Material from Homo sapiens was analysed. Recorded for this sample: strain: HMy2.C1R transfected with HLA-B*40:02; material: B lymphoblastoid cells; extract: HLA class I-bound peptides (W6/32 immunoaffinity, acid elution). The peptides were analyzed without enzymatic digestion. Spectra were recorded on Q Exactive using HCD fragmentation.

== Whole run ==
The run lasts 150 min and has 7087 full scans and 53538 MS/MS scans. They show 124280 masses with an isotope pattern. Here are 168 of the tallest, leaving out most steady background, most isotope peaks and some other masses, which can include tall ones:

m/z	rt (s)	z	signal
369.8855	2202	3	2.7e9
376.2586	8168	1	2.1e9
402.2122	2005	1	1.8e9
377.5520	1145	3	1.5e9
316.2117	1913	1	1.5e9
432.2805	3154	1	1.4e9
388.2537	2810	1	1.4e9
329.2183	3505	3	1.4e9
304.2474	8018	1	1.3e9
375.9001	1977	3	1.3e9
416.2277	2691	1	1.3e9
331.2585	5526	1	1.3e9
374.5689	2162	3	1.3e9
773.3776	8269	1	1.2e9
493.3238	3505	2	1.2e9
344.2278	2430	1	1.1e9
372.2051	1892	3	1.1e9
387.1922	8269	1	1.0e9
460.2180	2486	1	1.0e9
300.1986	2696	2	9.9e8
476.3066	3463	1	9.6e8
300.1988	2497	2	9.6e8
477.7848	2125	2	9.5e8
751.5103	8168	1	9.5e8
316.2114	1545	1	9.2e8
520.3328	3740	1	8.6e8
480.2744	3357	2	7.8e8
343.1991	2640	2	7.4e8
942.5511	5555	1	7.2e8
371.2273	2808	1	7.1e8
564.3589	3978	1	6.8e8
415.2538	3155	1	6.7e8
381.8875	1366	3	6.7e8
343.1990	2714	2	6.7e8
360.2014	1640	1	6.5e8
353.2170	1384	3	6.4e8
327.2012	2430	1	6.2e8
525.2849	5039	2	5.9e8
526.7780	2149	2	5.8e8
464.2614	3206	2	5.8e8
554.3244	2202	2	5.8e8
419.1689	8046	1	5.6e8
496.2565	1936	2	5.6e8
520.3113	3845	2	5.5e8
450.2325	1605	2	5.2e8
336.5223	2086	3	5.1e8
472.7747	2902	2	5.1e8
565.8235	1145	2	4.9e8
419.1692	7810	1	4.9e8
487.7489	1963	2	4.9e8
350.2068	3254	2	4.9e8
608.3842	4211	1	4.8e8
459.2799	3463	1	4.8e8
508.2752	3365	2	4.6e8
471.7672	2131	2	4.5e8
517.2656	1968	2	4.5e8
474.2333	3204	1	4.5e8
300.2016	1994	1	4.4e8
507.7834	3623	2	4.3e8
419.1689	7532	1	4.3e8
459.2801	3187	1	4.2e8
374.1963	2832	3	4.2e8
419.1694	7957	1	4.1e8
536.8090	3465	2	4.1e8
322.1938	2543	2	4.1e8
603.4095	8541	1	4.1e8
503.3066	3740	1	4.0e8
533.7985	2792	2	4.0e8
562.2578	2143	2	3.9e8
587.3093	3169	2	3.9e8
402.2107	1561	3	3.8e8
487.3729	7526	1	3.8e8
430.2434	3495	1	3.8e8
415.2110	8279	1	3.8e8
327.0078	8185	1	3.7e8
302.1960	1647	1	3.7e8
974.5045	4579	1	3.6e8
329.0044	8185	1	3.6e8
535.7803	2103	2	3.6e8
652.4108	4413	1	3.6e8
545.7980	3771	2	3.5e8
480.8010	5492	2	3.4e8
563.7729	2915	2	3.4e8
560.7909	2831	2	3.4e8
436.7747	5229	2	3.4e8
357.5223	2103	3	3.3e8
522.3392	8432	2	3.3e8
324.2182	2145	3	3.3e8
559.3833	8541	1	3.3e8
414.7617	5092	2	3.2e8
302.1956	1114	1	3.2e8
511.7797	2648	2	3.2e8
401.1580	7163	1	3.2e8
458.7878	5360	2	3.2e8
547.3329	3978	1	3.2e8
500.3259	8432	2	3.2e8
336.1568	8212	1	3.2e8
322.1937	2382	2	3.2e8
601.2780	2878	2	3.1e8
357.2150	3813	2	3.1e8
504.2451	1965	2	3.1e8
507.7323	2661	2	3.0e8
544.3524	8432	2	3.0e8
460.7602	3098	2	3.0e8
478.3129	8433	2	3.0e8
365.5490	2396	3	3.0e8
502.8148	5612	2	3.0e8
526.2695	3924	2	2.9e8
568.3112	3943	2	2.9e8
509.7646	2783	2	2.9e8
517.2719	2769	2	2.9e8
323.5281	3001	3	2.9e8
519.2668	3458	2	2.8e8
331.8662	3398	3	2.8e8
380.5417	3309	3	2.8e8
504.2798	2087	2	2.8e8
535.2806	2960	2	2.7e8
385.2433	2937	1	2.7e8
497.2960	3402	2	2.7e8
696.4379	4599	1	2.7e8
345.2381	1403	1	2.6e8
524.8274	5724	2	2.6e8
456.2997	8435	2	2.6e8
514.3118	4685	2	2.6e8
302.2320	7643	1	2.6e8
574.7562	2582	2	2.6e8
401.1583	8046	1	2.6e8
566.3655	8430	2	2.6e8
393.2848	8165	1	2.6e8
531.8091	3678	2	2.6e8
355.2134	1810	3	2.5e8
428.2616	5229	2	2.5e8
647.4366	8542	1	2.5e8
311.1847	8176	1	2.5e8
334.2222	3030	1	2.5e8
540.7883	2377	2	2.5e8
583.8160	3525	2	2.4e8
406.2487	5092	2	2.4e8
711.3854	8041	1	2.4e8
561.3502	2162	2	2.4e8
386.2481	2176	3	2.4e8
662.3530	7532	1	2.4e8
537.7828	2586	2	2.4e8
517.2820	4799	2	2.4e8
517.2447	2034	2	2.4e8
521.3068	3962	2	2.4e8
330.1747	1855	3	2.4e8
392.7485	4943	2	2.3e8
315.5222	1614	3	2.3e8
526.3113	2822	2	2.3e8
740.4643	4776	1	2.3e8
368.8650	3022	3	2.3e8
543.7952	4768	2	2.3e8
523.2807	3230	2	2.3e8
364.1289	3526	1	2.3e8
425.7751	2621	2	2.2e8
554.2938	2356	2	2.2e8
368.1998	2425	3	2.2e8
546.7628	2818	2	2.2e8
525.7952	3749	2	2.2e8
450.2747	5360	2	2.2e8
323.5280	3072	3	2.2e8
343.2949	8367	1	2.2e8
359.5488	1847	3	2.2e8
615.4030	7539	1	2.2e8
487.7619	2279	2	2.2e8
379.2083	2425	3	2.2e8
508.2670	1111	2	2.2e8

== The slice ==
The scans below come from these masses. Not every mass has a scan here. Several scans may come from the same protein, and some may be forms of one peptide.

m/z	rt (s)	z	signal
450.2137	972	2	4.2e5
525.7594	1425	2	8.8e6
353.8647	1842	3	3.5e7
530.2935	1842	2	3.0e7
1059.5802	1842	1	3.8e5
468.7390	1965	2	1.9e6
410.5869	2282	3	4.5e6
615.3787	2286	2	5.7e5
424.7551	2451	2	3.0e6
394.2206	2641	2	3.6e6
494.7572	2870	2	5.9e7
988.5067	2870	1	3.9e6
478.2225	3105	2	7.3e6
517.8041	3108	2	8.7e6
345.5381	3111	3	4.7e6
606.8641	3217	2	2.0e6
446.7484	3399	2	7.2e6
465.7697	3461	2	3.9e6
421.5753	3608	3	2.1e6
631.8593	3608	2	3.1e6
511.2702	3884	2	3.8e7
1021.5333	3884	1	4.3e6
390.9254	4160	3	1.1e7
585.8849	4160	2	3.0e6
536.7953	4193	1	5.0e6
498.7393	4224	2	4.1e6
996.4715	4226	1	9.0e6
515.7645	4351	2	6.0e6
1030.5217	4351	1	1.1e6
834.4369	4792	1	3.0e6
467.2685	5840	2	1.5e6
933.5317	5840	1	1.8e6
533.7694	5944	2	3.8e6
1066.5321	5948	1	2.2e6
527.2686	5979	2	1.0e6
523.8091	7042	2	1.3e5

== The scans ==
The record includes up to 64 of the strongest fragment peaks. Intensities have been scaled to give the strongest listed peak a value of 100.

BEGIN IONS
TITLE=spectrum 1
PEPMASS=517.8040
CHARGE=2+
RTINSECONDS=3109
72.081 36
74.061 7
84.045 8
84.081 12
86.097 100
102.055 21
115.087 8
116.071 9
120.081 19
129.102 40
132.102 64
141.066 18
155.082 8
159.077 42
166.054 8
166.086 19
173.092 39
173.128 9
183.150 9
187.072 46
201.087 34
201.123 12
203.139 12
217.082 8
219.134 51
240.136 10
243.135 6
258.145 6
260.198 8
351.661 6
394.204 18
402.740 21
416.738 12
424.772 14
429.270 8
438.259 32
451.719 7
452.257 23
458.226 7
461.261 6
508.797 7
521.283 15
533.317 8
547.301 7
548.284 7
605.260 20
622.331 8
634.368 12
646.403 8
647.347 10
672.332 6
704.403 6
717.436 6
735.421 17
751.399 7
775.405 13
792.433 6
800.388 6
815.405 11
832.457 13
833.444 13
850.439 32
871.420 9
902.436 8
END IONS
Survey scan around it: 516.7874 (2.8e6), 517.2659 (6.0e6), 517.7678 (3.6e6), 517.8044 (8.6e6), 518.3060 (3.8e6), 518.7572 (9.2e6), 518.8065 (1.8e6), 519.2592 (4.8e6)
Assignment: GELKHGPLAL (fairly confident)
Fragment annotation: 84.045 is E-H2O immonium | 84.081 is K-NH3 immonium | 86.097 is L/I immonium | 102.055 is E immonium | 132.102 is y(1) | 159.077 is a(2) | 187.072 is b(2) | 203.139 is y(2) | 416.738 is b(8)++ | 424.772 is y(8)++ | 452.257 is b(9)++ | 508.797 is parent-H2O++ | 547.301 is b(5)-H2O | 548.284 is b(5)-NH3 | 622.331 is b(6)

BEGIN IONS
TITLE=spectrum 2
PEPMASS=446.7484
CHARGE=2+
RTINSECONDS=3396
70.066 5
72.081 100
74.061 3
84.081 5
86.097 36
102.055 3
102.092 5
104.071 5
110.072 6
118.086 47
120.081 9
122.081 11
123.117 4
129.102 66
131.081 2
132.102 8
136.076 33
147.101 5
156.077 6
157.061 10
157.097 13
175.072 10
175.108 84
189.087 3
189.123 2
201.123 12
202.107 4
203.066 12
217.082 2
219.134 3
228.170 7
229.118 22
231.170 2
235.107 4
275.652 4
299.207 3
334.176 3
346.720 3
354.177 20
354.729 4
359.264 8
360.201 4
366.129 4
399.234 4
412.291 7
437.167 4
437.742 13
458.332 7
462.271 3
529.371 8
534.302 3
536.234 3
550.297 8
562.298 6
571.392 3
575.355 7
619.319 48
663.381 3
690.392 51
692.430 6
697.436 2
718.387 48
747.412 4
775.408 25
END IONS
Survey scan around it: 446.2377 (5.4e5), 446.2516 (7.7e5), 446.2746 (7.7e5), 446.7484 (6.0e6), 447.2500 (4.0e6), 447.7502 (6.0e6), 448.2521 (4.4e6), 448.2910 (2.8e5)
Assignment: RELYGVGV (confident)
Fragment annotation: 72.081 is V immonium | 86.097 is L/I immonium | 102.055 is E immonium | 118.086 is y(1) | 136.076 is Y immonium | 157.097 is y(2)-H2O | 175.108 is y(2) | 334.176 is int LYG | 399.234 is b(3) | 437.742 is parent-H2O++ | 534.302 is a(4) | 562.298 is b(4) | 619.319 is b(5) | 690.392 is a(6) | 718.387 is b(6) | 747.412 is a(7) | 775.408 is b(7)

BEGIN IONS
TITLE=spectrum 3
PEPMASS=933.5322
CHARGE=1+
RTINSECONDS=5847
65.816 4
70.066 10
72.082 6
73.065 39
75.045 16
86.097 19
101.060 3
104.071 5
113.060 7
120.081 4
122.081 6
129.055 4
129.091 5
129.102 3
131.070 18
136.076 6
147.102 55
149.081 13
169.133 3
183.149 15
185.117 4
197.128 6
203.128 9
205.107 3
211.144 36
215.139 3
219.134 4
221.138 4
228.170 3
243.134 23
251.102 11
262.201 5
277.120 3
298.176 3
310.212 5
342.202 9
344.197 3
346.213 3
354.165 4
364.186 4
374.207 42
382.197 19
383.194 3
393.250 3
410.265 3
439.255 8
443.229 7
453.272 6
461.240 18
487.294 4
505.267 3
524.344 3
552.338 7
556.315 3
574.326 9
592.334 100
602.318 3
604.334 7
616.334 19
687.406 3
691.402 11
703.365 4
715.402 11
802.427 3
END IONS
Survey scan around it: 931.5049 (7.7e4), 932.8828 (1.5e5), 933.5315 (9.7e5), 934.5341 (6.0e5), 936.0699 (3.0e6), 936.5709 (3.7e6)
Assignment: IEVPLYSL (confident)
Fragment annotation: 70.066 is P immonium | 72.082 is V immonium | 86.097 is L/I immonium | 136.076 is Y immonium | 215.139 is a(2) | 219.134 is y(2) | 243.134 is b(2) | 310.212 is int VPL | 342.202 is b(3) | 364.186 is y(3)-H2O | 374.207 is int PLY | 382.197 is y(3) | 439.255 is b(4) | 461.240 is int PLYS | 524.344 is a(5) | 552.338 is b(5) | 574.326 is y(5)-H2O | 592.334 is y(5) | 687.406 is a(6) | 691.402 is y(6) | 715.402 is b(6) | 802.427 is b(7)

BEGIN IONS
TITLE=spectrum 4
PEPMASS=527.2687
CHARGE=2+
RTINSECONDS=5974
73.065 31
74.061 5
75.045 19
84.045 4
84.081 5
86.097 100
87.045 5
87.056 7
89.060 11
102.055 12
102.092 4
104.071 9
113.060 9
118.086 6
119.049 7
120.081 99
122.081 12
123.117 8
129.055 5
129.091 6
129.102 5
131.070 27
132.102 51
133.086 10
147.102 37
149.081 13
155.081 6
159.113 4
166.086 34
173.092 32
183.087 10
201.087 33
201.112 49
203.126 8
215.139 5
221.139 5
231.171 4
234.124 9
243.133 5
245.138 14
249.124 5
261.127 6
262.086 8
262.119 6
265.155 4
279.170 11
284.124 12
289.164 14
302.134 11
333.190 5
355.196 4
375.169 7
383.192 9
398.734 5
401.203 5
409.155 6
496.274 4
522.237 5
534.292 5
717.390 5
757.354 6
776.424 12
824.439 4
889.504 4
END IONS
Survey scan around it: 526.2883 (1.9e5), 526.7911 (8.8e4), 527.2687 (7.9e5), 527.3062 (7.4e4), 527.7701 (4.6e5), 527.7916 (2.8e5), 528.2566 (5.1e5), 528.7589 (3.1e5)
Assignment: AETVLM(+15.99)NFL (confident)
Fragment annotation: 74.061 is T immonium | 84.045 is E-H2O immonium | 86.097 is L/I immonium | 87.056 is N immonium | 102.055 is E immonium | 120.081 is F immonium | 132.102 is y(1) | 173.092 is a(2) | 201.087 is b(2) | 234.124 is int NF-CO | 261.127 is int LM(+15.99) | 262.086 is int M(+15.99)N | 262.119 is int NF | 279.170 is y(2) | 284.124 is b(3)-H2O | 302.134 is b(3) | 375.169 is int LM(+15.99)N | 383.192 is b(4)-H2O | 401.203 is b(4) | 409.155 is int M(+15.99)NF | 496.274 is b(5)-H2O | 522.237 is y(4)-H2O | 757.354 is b(7)-H2O

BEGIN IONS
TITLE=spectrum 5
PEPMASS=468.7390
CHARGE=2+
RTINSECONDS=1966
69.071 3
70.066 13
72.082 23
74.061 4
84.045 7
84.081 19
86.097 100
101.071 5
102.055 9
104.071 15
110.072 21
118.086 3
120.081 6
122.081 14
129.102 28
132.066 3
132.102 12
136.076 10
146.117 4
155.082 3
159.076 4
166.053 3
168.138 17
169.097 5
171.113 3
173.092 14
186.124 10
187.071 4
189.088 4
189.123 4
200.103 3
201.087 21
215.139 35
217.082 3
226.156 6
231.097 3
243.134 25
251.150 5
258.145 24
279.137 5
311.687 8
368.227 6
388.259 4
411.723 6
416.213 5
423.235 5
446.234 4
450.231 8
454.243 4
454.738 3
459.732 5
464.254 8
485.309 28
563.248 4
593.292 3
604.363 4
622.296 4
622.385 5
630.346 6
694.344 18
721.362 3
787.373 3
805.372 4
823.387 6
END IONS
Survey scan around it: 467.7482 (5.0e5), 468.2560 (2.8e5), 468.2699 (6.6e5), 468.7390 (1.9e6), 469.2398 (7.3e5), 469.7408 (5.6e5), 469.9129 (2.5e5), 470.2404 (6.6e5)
Assignment: IETEGKM(+15.99)I (confident)
Fragment annotation: 74.061 is T immonium | 84.045 is E-H2O immonium | 84.081 is K-NH3 immonium | 86.097 is L/I immonium | 102.055 is E immonium | 132.102 is y(1) | 215.139 is a(2) | 243.134 is b(2) | 279.137 is y(2) | 416.213 is int TEGK | 459.732 is parent-H2O++ | 464.254 is y(4) | 593.292 is y(5) | 630.346 is y(6)-CH4SO | 694.344 is y(6) | 805.372 is b(7) | 823.387 is y(7)

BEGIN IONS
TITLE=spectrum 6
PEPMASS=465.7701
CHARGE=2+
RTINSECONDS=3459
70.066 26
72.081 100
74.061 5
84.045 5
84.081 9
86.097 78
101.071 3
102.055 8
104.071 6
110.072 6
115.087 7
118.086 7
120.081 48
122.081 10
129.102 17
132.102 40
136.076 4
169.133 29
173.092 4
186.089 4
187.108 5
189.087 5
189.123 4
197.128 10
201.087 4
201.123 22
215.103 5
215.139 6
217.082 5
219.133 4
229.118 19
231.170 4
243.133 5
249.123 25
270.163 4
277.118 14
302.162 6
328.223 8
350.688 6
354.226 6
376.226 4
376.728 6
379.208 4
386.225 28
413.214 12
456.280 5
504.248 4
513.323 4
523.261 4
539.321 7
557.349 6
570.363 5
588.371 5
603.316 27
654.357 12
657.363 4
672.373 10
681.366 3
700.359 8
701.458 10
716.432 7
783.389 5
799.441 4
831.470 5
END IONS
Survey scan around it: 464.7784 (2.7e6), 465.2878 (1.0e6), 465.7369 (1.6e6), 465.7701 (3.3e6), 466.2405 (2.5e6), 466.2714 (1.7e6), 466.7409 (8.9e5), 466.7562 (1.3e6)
Assignment: VDKLM(+15.99)PVI (confident)
Fragment annotation: 70.066 is P immonium | 72.081 is V immonium | 84.081 is K-NH3 immonium | 86.097 is L/I immonium | 132.102 is y(1) | 169.133 is int PV-CO | 187.108 is a(2) | 197.128 is int PV | 215.103 is b(2) | 231.170 is y(2) | 302.162 is b(5)++ | 328.223 is y(3) | 350.688 is b(6)++ | 456.280 is b(4) | 504.248 is int DKLM(+15.99) | 539.321 is b(5)-CH4SO | 603.316 is b(5) | 716.432 is y(6) | 799.441 is b(7) | 831.470 is y(7)

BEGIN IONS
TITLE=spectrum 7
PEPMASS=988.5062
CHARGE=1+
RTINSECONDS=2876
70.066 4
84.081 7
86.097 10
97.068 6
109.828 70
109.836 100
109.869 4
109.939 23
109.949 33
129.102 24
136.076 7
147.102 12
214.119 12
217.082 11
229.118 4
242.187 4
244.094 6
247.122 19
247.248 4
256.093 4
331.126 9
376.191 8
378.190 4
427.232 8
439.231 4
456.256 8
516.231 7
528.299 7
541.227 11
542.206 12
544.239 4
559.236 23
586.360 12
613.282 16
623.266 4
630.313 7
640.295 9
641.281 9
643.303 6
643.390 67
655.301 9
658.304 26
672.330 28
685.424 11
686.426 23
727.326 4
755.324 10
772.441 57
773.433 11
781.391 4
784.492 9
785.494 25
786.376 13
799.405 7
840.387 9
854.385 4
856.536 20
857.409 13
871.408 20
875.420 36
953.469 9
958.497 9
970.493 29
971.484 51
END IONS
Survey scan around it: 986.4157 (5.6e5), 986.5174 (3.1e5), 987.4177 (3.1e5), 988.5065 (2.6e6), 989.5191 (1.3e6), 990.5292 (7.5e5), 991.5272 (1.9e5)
Assignment: SEEGLRNAL (confident)
Fragment annotation: 86.097 is L/I immonium | 217.082 is b(2) | 456.256 is y(4)-NH3 | 516.231 is b(5) | 586.360 is y(5) | 643.390 is y(6) | 655.301 is b(6)-NH3 | 672.330 is b(6) | 772.441 is y(7) | 786.376 is b(7) | 840.387 is b(8)-NH3 | 857.409 is b(8) | 970.493 is parent-H2O | 971.484 is parent-NH3

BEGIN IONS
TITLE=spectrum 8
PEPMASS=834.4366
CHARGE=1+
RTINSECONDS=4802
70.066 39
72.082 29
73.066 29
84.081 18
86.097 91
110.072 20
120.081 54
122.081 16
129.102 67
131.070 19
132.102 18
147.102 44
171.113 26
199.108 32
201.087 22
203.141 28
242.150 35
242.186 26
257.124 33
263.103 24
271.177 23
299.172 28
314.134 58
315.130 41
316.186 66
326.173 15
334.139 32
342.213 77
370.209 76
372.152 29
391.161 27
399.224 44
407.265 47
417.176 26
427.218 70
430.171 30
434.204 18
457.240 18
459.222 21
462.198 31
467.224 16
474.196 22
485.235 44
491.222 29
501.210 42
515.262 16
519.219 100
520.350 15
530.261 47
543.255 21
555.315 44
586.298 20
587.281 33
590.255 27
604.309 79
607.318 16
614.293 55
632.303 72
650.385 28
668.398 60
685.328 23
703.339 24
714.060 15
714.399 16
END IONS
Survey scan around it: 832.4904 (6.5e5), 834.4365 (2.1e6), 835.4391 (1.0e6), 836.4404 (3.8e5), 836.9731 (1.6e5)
Assignment: FDAGAGIAL (confident)
Fragment annotation: 86.097 is L/I immonium | 120.081 is F immonium | 132.102 is y(1) | 203.141 is y(2) | 242.150 is int AGI | 257.124 is int AGAG | 263.103 is b(2) | 299.172 is int GAGI | 315.130 is int DAGA | 334.139 is b(3) | 391.161 is b(4) | 434.204 is a(5) | 462.198 is b(5) | 491.222 is a(6) | 501.210 is b(6)-H2O | 519.219 is b(6) | 604.309 is a(7) | 614.293 is b(7)-H2O | 632.303 is b(7) | 685.328 is b(8)-H2O | 703.339 is b(8)

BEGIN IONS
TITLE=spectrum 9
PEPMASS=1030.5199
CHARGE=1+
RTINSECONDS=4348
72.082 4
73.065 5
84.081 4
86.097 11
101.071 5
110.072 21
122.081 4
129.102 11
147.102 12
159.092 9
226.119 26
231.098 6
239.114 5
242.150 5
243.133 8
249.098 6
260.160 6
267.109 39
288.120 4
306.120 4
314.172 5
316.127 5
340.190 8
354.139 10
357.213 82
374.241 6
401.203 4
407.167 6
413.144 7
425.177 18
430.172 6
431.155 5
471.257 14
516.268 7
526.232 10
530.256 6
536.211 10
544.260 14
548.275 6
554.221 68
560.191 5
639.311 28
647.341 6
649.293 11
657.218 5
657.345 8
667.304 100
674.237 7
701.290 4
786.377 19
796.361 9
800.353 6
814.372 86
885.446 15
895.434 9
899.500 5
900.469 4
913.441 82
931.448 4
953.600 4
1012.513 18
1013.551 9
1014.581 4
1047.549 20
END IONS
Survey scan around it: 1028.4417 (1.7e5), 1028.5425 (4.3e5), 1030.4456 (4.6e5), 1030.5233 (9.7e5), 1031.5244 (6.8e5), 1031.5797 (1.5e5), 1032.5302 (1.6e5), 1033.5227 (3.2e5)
Assignment: HESAEIFVV (confident)
Fragment annotation: 72.082 is V immonium | 86.097 is L/I immonium | 110.072 is H immonium | 239.114 is a(2) | 243.133 is int EI | 267.109 is b(2) | 288.120 is int ESA | 314.172 is int AEI | 354.139 is b(3) | 401.203 is int SAEI | 407.167 is b(4)-H2O | 425.177 is b(4) | 536.211 is b(5)-H2O | 554.221 is b(5) | 639.311 is a(6) | 649.293 is b(6)-H2O | 667.304 is b(6) | 786.377 is a(7) | 796.361 is b(7)-H2O | 814.372 is b(7) | 885.446 is a(8) | 895.434 is b(8)-H2O | 913.441 is b(8) | 1012.513 is parent-H2O

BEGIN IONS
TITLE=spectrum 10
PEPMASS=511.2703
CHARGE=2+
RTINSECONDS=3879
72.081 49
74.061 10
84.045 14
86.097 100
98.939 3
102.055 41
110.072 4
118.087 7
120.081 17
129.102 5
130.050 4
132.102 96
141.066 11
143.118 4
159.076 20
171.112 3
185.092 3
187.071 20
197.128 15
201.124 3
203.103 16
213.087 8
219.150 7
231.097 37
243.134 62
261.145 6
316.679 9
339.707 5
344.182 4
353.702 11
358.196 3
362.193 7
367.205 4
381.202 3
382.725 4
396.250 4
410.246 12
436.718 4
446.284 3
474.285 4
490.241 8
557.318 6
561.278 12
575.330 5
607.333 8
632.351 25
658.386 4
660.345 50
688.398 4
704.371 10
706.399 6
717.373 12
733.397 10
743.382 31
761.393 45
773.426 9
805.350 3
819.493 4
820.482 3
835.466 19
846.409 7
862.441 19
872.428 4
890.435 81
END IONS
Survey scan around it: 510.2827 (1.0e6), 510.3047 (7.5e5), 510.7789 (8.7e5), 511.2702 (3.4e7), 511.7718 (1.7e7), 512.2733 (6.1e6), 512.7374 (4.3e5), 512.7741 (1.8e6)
Assignment: GEFRAVTEL (confident)
Fragment annotation: 72.081 is V immonium | 74.061 is T immonium | 84.045 is E-H2O immonium | 86.097 is L/I immonium | 102.055 is E immonium | 120.081 is F immonium | 132.102 is y(1) | 143.118 is int AV-CO | 159.076 is a(2) | 171.112 is int AV | 187.071 is b(2) | 201.124 is int VT | 203.103 is int TE-CO | 213.087 is int TE-H2O | 231.097 is int TE | 243.134 is y(2)-H2O | 261.145 is y(2) | 344.182 is y(3)-H2O | 362.193 is y(3) | 381.202 is b(7)++ | 436.718 is b(8)-H2O++ | 474.285 is int FRAV | 490.241 is b(4) | 561.278 is b(5) | 632.351 is a(6) | 660.345 is b(6) | 688.398 is y(6) | 733.397 is a(7) | 743.382 is b(7)-H2O | 761.393 is b(7) | 835.466 is y(7) | 862.441 is a(8) | 872.428 is b(8)-H2O | 890.435 is b(8)

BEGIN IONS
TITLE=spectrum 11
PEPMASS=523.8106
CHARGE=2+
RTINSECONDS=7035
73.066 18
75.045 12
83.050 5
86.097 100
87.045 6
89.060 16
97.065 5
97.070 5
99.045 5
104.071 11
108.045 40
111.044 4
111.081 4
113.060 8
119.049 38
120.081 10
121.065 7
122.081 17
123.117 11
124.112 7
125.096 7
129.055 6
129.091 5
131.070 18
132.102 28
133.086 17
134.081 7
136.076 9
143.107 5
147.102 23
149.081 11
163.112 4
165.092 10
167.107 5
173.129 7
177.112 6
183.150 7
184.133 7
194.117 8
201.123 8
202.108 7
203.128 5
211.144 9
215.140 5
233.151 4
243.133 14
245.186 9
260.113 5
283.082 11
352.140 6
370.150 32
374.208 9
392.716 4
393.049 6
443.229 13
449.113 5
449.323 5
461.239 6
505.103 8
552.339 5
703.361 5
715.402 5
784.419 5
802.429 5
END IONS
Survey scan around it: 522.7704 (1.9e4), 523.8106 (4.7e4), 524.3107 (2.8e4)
Relative to scan 3, this peptide measures about 113.08 Da heavier. The peaks in common include that scan's b(2), b(5), b(6) and b(7).
Assignment: IEVPLYSLL (confident)
Fragment annotation: 86.097 is L/I immonium | 132.102 is y(1) | 136.076 is Y immonium | 215.140 is a(2) | 243.133 is b(2) | 245.186 is y(2) | 374.208 is int PLY | 461.239 is int PLYS | 552.339 is b(5) | 715.402 is b(6) | 784.419 is b(7)-H2O | 802.429 is b(7)

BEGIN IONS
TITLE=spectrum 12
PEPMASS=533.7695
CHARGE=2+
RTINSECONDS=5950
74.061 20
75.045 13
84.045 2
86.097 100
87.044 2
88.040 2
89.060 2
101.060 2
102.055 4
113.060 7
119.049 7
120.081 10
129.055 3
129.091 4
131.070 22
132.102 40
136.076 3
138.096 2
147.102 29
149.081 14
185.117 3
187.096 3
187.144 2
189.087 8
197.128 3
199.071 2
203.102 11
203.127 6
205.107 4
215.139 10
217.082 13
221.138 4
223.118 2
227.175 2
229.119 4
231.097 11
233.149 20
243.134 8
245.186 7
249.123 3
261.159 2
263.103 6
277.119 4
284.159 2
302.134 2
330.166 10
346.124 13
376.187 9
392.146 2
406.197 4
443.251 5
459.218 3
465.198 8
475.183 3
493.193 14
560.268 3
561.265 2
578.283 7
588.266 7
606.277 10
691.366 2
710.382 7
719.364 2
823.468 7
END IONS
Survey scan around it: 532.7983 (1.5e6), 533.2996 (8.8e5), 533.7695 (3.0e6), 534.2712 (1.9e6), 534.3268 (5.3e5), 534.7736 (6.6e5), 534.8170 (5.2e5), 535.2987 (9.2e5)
Assignment: TEDFIIDTL (confident)
Fragment annotation: 74.061 is a(1) | 84.045 is E-H2O immonium | 86.097 is L/I immonium | 88.040 is D immonium | 102.055 is E immonium | 120.081 is F immonium | 132.102 is y(1) | 189.087 is int DT-CO | 199.071 is int DT-H2O | 203.102 is a(2) | 215.139 is y(2)-H2O | 217.082 is int DT | 227.175 is int II | 229.119 is int ID | 231.097 is b(2) | 233.149 is y(2) | 261.159 is int FI | 263.103 is int DF | 330.166 is y(3)-H2O | 346.124 is b(3) | 376.187 is int DFI | 392.146 is int EDF | 443.251 is y(4)-H2O | 465.198 is a(4) | 475.183 is b(4)-H2O | 493.193 is b(4) | 578.283 is a(5) | 588.266 is b(5)-H2O | 606.277 is b(5) | 691.366 is a(6) | 719.364 is b(6)

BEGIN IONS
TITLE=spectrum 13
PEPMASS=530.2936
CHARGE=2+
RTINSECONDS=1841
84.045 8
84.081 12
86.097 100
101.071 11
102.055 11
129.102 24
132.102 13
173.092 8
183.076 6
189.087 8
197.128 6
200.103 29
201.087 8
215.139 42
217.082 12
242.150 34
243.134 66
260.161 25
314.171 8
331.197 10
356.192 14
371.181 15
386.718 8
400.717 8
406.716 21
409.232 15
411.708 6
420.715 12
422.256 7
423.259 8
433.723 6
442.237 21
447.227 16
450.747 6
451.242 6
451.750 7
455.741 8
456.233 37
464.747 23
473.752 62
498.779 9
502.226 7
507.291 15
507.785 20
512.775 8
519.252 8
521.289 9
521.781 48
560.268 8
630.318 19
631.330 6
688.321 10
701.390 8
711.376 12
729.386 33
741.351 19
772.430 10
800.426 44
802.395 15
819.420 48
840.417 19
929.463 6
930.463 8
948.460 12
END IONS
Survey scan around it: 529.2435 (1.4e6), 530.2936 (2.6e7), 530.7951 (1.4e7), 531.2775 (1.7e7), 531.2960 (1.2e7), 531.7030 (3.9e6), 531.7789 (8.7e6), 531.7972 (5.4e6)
Assignment: SEREKVAQL (confident)
Fragment annotation: 84.045 is E-H2O immonium | 84.081 is K-NH3 immonium | 86.097 is L/I immonium | 101.071 is Q immonium | 102.055 is E immonium | 132.102 is y(1) | 189.087 is a(2) | 200.103 is int AQ | 217.082 is b(2) | 242.150 is y(2)-H2O | 243.134 is y(2)-NH3 | 260.161 is y(2) | 314.171 is y(3)-NH3 | 331.197 is y(3) | 356.192 is b(6)-H2O++ | 400.717 is b(7)++ | 422.256 is y(7)++ | 455.741 is b(8)-H2O++ | 456.233 is b(8)-NH3++ | 464.747 is b(8)++ | 502.226 is b(4) | 521.289 is parent-H2O++ | 521.781 is parent-NH3++ | 630.318 is b(5) | 701.390 is a(6) | 711.376 is b(6)-H2O | 729.386 is b(6) | 772.430 is a(7) | 800.426 is b(7)

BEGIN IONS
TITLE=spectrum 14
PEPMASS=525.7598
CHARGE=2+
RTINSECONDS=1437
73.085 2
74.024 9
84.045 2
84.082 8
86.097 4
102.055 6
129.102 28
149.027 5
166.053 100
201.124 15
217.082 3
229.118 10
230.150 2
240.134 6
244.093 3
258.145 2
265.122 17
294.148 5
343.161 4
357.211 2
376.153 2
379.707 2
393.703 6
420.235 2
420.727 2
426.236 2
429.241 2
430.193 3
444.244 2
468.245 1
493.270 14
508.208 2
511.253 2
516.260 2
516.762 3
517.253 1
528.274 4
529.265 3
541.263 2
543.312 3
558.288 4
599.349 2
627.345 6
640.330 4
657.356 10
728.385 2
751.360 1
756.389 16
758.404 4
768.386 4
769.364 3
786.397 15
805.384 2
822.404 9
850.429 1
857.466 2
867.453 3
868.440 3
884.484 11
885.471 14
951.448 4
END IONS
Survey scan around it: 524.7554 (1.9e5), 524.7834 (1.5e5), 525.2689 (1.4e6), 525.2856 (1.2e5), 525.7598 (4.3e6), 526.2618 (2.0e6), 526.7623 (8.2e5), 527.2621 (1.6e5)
Assignment: VEKSVNEVM(+15.99) (confident)
Fragment annotation: 84.045 is E-H2O immonium | 84.082 is K-NH3 immonium | 102.055 is E immonium | 166.053 is y(1) | 201.124 is a(2) | 229.118 is b(2) | 230.150 is int EK-CO | 240.134 is int EK-H2O | 244.093 is int NE | 258.145 is int EK | 265.122 is y(2) | 343.161 is int VNE | 357.211 is b(3) | 376.153 is y(3)-H2O | 393.703 is b(7)++ | 426.236 is b(4)-H2O | 430.193 is int SVNE | 444.244 is b(4) | 508.208 is y(4) | 516.762 is parent-H2O++ | 517.253 is parent-NH3++ | 543.312 is b(5) | 640.330 is b(6)-NH3 | 657.356 is b(6) | 758.404 is a(7) | 768.386 is b(7)-H2O | 769.364 is b(7)-NH3 | 786.397 is b(7) | 805.384 is y(7)-NH3 | 822.404 is y(7) | 867.453 is b(8)-H2O | 868.440 is b(8)-NH3 | 885.471 is b(8) | 951.448 is y(8)
Likely also present: REIEVEKM(+15.99), 2+, precursor 525.27. Ions: 294.148 is y(2) | 528.274 is b(4) | 627.345 is b(5) | 756.389 is b(6) | 884.484 is b(7)

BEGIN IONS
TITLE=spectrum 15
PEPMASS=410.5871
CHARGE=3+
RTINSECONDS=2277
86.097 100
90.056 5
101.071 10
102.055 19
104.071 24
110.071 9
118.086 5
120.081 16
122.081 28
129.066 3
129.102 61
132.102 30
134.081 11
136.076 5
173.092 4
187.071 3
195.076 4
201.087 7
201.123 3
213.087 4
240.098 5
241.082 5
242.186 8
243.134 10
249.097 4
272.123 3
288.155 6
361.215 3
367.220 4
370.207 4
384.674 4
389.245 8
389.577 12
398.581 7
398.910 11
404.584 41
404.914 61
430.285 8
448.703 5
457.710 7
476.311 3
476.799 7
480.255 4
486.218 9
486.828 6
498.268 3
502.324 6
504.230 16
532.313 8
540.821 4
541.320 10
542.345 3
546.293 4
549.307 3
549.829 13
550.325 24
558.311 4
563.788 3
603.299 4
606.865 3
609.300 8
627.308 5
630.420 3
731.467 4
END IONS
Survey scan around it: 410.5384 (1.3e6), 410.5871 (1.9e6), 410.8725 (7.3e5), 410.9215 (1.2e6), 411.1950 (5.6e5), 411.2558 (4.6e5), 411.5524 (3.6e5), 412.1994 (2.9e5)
Assignment: QEIKTKIKEL (confident)
Fragment annotation: 86.097 is L/I immonium | 101.071 is a(1) | 102.055 is E immonium | 132.102 is y(1) | 240.098 is b(2)-H2O | 241.082 is b(2)-NH3 | 242.186 is int IK | 243.134 is y(2)-H2O | 389.245 is y(3) | 404.584 is parent-H2O+++ | 404.914 is parent-NH3+++ | 430.285 is y(7)++ | 476.799 is b(8)-NH3++ | 486.828 is y(8)++ | 502.324 is y(4) | 540.821 is b(9)-H2O++ | 541.320 is b(9)-NH3++ | 542.345 is y(9)-H2O++ | 549.829 is b(9)++ | 630.420 is y(5) | 731.467 is y(6)

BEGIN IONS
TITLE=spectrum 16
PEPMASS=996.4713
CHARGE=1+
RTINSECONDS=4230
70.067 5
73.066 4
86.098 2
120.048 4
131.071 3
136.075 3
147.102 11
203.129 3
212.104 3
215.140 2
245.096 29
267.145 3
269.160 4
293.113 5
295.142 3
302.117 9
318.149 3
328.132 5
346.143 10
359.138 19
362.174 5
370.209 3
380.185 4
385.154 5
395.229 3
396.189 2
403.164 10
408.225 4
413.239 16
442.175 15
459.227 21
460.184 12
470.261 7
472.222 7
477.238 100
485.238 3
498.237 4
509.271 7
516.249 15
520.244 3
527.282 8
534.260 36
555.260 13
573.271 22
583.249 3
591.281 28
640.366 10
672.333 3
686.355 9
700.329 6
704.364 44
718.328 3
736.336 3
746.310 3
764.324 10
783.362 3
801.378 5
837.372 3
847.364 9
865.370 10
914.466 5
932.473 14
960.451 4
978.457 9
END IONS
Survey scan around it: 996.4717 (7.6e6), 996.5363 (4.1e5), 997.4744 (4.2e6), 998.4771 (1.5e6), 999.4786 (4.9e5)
Assignment: YELGGPM(+15.99)TL (confident)
Fragment annotation: 70.067 is P immonium | 86.098 is L/I immonium | 136.075 is Y immonium | 212.104 is int GGP | 215.140 is y(2)-H2O | 245.096 is int PM(+15.99) | 293.113 is b(2) | 302.117 is int GPM(+15.99) | 328.132 is int PM(+15.99)T-H2O | 346.143 is int PM(+15.99)T | 359.138 is int GGPM(+15.99) | 362.174 is y(3)-H2O | 380.185 is y(3) | 403.164 is int GPM(+15.99)T | 413.239 is y(4)-CH4SO | 459.227 is y(4)-H2O | 470.261 is y(5)-CH4SO | 477.238 is y(4) | 516.249 is y(5)-H2O | 520.244 is b(5) | 527.282 is y(6)-CH4SO | 534.260 is y(5) | 573.271 is y(6)-H2O | 591.281 is y(6) | 640.366 is y(7)-CH4SO | 686.355 is y(7)-H2O | 700.329 is b(7)-CH4SO | 704.364 is y(7) | 736.336 is a(7) | 764.324 is b(7) | 801.378 is b(8)-CH4SO | 847.364 is b(8)-H2O | 865.370 is b(8) | 932.473 is parent-CH4SO | 978.457 is parent-H2O

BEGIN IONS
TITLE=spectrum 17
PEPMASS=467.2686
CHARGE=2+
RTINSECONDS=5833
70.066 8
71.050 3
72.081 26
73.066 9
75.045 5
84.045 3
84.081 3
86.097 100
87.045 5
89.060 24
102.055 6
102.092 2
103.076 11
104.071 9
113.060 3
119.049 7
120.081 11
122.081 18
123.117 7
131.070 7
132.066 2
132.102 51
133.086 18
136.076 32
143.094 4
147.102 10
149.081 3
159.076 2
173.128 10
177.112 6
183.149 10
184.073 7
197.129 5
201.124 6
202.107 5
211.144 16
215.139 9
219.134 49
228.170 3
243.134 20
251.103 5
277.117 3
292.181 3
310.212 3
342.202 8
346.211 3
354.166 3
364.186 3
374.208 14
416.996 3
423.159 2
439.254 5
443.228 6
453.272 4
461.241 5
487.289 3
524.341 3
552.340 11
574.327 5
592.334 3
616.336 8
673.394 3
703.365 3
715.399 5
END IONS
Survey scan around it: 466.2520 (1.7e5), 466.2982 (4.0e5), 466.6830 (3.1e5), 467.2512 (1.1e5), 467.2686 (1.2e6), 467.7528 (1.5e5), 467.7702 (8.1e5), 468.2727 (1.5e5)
Same neutral mass as scan 3, at another charge and at about the same time. The peaks in common include that scan's b(2), b(3), b(4), b(5), b(6), y(2) and y(5).
Assignment: IEVPLYSL (confident)
Fragment annotation: 70.066 is P immonium | 72.081 is V immonium | 84.045 is E-H2O immonium | 86.097 is L/I immonium | 102.055 is E immonium | 132.102 is y(1) | 136.076 is Y immonium | 183.149 is int PL-CO | 197.129 is int VP | 201.124 is y(2)-H2O | 211.144 is int PL | 215.139 is a(2) | 219.134 is y(2) | 243.134 is b(2) | 251.103 is int YS | 310.212 is int VPL | 342.202 is b(3) | 364.186 is y(3)-H2O | 374.208 is int PLY | 439.254 is b(4) | 461.241 is int PLYS | 524.341 is a(5) | 552.340 is b(5) | 574.327 is y(5)-H2O | 592.334 is y(5) | 673.394 is y(6)-H2O | 715.399 is b(6)

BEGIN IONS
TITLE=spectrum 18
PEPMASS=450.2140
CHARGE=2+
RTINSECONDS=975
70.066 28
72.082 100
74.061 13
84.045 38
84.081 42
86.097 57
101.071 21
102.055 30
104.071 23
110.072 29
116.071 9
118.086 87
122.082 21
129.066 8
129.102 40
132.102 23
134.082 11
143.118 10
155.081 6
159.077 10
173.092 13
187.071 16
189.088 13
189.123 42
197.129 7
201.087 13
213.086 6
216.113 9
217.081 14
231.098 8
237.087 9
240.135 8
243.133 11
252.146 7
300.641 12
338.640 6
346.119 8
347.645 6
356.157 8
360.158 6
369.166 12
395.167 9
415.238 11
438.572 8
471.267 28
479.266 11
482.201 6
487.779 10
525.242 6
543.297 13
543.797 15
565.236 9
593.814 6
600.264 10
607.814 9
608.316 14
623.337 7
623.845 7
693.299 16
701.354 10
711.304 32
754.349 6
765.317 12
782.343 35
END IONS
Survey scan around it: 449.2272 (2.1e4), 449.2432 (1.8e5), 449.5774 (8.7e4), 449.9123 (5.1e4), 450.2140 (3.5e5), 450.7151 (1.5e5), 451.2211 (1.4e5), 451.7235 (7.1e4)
Assignment: GEAHSTQAV (confident)
Fragment annotation: 72.082 is V immonium | 74.061 is T immonium | 84.045 is E-H2O immonium | 101.071 is Q immonium | 102.055 is E immonium | 110.072 is H immonium | 118.086 is y(1) | 159.077 is a(2) | 187.071 is b(2) | 189.123 is y(2) | 347.645 is b(7)-NH3++ | 356.157 is b(7)++ | 395.167 is b(4) | 482.201 is b(5) | 565.236 is b(6)-H2O | 693.299 is b(7)-H2O | 711.304 is b(7) | 754.349 is a(8) | 765.317 is b(8)-NH3 | 782.343 is b(8)

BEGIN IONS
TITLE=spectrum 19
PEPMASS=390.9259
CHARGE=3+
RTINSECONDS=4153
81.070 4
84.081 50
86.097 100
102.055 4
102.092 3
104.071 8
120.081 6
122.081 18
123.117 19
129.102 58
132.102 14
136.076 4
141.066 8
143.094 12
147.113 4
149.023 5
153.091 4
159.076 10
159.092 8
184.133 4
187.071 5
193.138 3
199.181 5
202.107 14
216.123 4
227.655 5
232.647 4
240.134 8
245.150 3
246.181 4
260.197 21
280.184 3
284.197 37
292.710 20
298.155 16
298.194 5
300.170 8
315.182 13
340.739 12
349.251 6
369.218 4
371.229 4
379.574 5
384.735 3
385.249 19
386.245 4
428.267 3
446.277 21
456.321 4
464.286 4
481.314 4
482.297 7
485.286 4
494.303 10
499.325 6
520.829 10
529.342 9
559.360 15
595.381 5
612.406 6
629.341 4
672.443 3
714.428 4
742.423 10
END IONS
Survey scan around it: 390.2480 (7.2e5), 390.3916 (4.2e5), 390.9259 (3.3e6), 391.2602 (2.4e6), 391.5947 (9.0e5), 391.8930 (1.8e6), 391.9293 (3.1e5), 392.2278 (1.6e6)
Assignment: KEKLIIWKI (confident)
Fragment annotation: 84.081 is K-NH3 immonium | 86.097 is L/I immonium | 102.055 is E immonium | 132.102 is y(1) | 159.092 is W immonium | 240.134 is b(2)-H2O | 260.197 is y(2) | 280.184 is y(4)++ | 298.194 is b(5)-NH3++ | 371.229 is int EKL | 385.249 is parent-NH3+++ | 386.245 is b(3) | 428.267 is y(3)-H2O | 446.277 is y(3) | 481.314 is b(4)-H2O | 482.297 is b(4)-NH3 | 499.325 is b(4) | 559.360 is y(4) | 595.381 is b(5)-NH3 | 612.406 is b(5) | 672.443 is y(5)

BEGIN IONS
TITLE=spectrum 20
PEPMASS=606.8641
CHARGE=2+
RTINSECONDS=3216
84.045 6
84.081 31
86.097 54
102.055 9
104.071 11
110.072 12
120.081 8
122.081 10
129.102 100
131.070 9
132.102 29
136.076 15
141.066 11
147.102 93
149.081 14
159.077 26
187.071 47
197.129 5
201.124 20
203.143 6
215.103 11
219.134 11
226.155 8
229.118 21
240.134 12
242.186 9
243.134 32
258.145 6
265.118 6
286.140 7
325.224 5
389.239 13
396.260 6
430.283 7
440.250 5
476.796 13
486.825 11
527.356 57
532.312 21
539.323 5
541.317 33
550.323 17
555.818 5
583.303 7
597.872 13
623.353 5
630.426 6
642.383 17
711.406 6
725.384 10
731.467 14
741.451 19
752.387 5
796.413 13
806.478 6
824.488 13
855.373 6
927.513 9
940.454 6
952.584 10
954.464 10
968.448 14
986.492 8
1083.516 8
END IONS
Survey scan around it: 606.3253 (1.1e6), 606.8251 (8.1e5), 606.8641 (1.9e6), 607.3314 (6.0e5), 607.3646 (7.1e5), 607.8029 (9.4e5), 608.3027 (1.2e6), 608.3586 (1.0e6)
Compared with scan 15, this peptide measures about 17.03 Da lighter. Recurring here: that scan's y(1), y(3), y(5), y(6), y(7)++ and y(8)++. Moved by the same mass, divided by the ion's charge: scan 15's b(9)++ to 541.317.
Assignment: (-17.03)-QEIKTKIKEL (tentative) or DLPKEKLKEL (tentative)
The fragments do not clearly separate these candidates.
Fragment annotation, taking the likeliest candidate: 84.045 is a(1) | 84.081 is K-NH3 immonium | 86.097 is L/I immonium | 102.055 is E immonium | 132.102 is y(1) | 243.134 is y(2)-H2O | 389.239 is y(3) | 430.283 is y(7)++ | 476.796 is b(8)++ | 486.825 is y(8)++ | 532.312 is b(9)-H2O++ | 541.317 is b(9)++ | 583.303 is b(5) | 630.426 is y(5) | 711.406 is b(6) | 731.467 is y(6) | 806.478 is b(7)-H2O | 824.488 is b(7) | 952.584 is b(8)

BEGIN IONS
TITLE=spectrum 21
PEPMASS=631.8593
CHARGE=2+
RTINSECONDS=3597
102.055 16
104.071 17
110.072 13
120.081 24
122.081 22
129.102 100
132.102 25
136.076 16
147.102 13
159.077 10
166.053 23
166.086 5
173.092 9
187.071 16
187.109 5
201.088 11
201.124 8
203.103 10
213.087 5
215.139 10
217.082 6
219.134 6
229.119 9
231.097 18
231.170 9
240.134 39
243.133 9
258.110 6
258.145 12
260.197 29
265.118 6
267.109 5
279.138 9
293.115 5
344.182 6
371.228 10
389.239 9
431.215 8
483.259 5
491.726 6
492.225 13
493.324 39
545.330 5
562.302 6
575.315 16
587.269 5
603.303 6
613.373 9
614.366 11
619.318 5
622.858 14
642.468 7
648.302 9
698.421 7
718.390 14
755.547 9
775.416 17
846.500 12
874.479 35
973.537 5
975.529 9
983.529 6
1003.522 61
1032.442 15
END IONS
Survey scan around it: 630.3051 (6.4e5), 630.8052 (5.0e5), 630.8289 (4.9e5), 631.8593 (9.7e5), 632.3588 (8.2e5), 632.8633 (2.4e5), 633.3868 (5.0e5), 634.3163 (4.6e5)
Relative to scan 2, this peptide measures about 370.22 Da heavier. Shared peaks include scan 2's b(4), b(5), b(6) and b(7). Moved by the same mass: scan 2's y(2) to 545.330 (y(5) here).
Assignment: RELYGVGVEKL (confident)
Fragment annotation: 102.055 is E immonium | 132.102 is y(1) | 136.076 is Y immonium | 260.197 is y(2) | 371.228 is y(3)-H2O | 389.239 is y(3) | 545.330 is y(5) | 562.302 is b(4) | 619.318 is b(5) | 622.858 is parent-H2O++ | 718.390 is b(6) | 775.416 is b(7) | 874.479 is b(8) | 975.529 is a(9) | 1003.522 is b(9)

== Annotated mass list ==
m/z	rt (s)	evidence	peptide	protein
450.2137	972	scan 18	GEAHSTQAV	NUP133
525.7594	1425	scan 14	VEKSVNEVM(+15.99)	HSPH1
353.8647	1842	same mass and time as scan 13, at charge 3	SEREKVAQL	FTSJ3
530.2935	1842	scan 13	SEREKVAQL	FTSJ3
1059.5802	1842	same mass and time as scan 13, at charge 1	SEREKVAQL	FTSJ3
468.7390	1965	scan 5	IETEGKM(+15.99)I	HSPH1
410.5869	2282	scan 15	QEIKTKIKEL	HSPH1
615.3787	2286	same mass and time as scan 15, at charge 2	QEIKTKIKEL	HSPH1
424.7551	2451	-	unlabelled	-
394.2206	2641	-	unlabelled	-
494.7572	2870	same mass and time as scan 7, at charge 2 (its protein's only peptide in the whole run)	SEEGLRNAL	SLIRP (rests on one peptide)
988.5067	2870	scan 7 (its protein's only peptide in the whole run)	SEEGLRNAL	SLIRP (rests on one peptide)
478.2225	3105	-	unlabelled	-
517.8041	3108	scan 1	GELKHGPLAL	GFPT1 (or a close relative)
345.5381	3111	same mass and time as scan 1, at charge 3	GELKHGPLAL	GFPT1 (or a close relative)
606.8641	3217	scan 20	(-17.03)-QEIKTKIKEL (uncertain)	HSPH1, if the peptide is right
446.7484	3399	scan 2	RELYGVGV	RFC3
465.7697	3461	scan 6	VDKLM(+15.99)PVI	GFPT1
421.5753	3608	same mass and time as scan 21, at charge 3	RELYGVGVEKL	RFC3
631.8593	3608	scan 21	RELYGVGVEKL	RFC3
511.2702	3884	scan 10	GEFRAVTEL	HLA-DPB1 (or a close relative)
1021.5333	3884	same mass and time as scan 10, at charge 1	GEFRAVTEL	HLA-DPB1 (or a close relative)
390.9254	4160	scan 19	KEKLIIWKI	NUP133
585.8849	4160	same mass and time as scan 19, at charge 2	KEKLIIWKI	NUP133
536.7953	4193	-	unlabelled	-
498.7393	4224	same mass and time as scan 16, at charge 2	YELGGPM(+15.99)TL	HLA-DPB1
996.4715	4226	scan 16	YELGGPM(+15.99)TL	HLA-DPB1
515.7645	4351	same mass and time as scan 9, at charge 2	HESAEIFVV	FTSJ3
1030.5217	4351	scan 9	HESAEIFVV	FTSJ3
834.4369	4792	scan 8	FDAGAGIAL	GAPDH
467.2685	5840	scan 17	IEVPLYSL	HSPH1
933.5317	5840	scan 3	IEVPLYSL	HSPH1
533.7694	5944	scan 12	TEDFIIDTL	EXOSC10
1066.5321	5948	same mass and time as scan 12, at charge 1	TEDFIIDTL	EXOSC10
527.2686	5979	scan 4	AETVLM(+15.99)NFL	CTU1
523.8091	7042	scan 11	IEVPLYSLL	HSPH1

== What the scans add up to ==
- Scans 1 and 6: 2 peptides of Glutamine--fructose-6-phosphate aminotransferase [isomerizing] 1 (GFPT1, Q06210). These scans cover residues 591-608 of its 699 residues. 1 of the peptides could also come from a close relative.
- Scans 2 and 21: 2 peptides of Replication factor C subunit 3 (RFC3, P40938). These scans cover residues 57-67 of its 356 residues.
- Scans 3, 5, 11, 14, 15 and 17: 5 peptides of Heat shock protein 105 kDa (HSPH1, Q92598). These scans cover residues 317-325, 615-622, 751-759 and 783-792 of its 858 residues. Scan 20 may belong here too.
- Scans 9 and 13: 2 peptides of pre-rRNA 2'-O-ribose RNA methyltransferase FTSJ3 (FTSJ3, Q8IY81). These scans cover residues 188-196 and 774-782 of its 847 residues.
- Scans 10 and 16: 2 peptides of HLA class II histocompatibility antigen, DP beta 1 chain (HLA-DPB1, P04440). These scans cover residues 72-80 and 110-118 of its 258 residues. 1 of the peptides could also come from a close relative.
- Scans 18 and 19: 2 peptides of Nuclear pore complex protein Nup133 (NUP133, Q8WUM0). These scans cover residues 120-128 and 165-173 of its 1156 residues.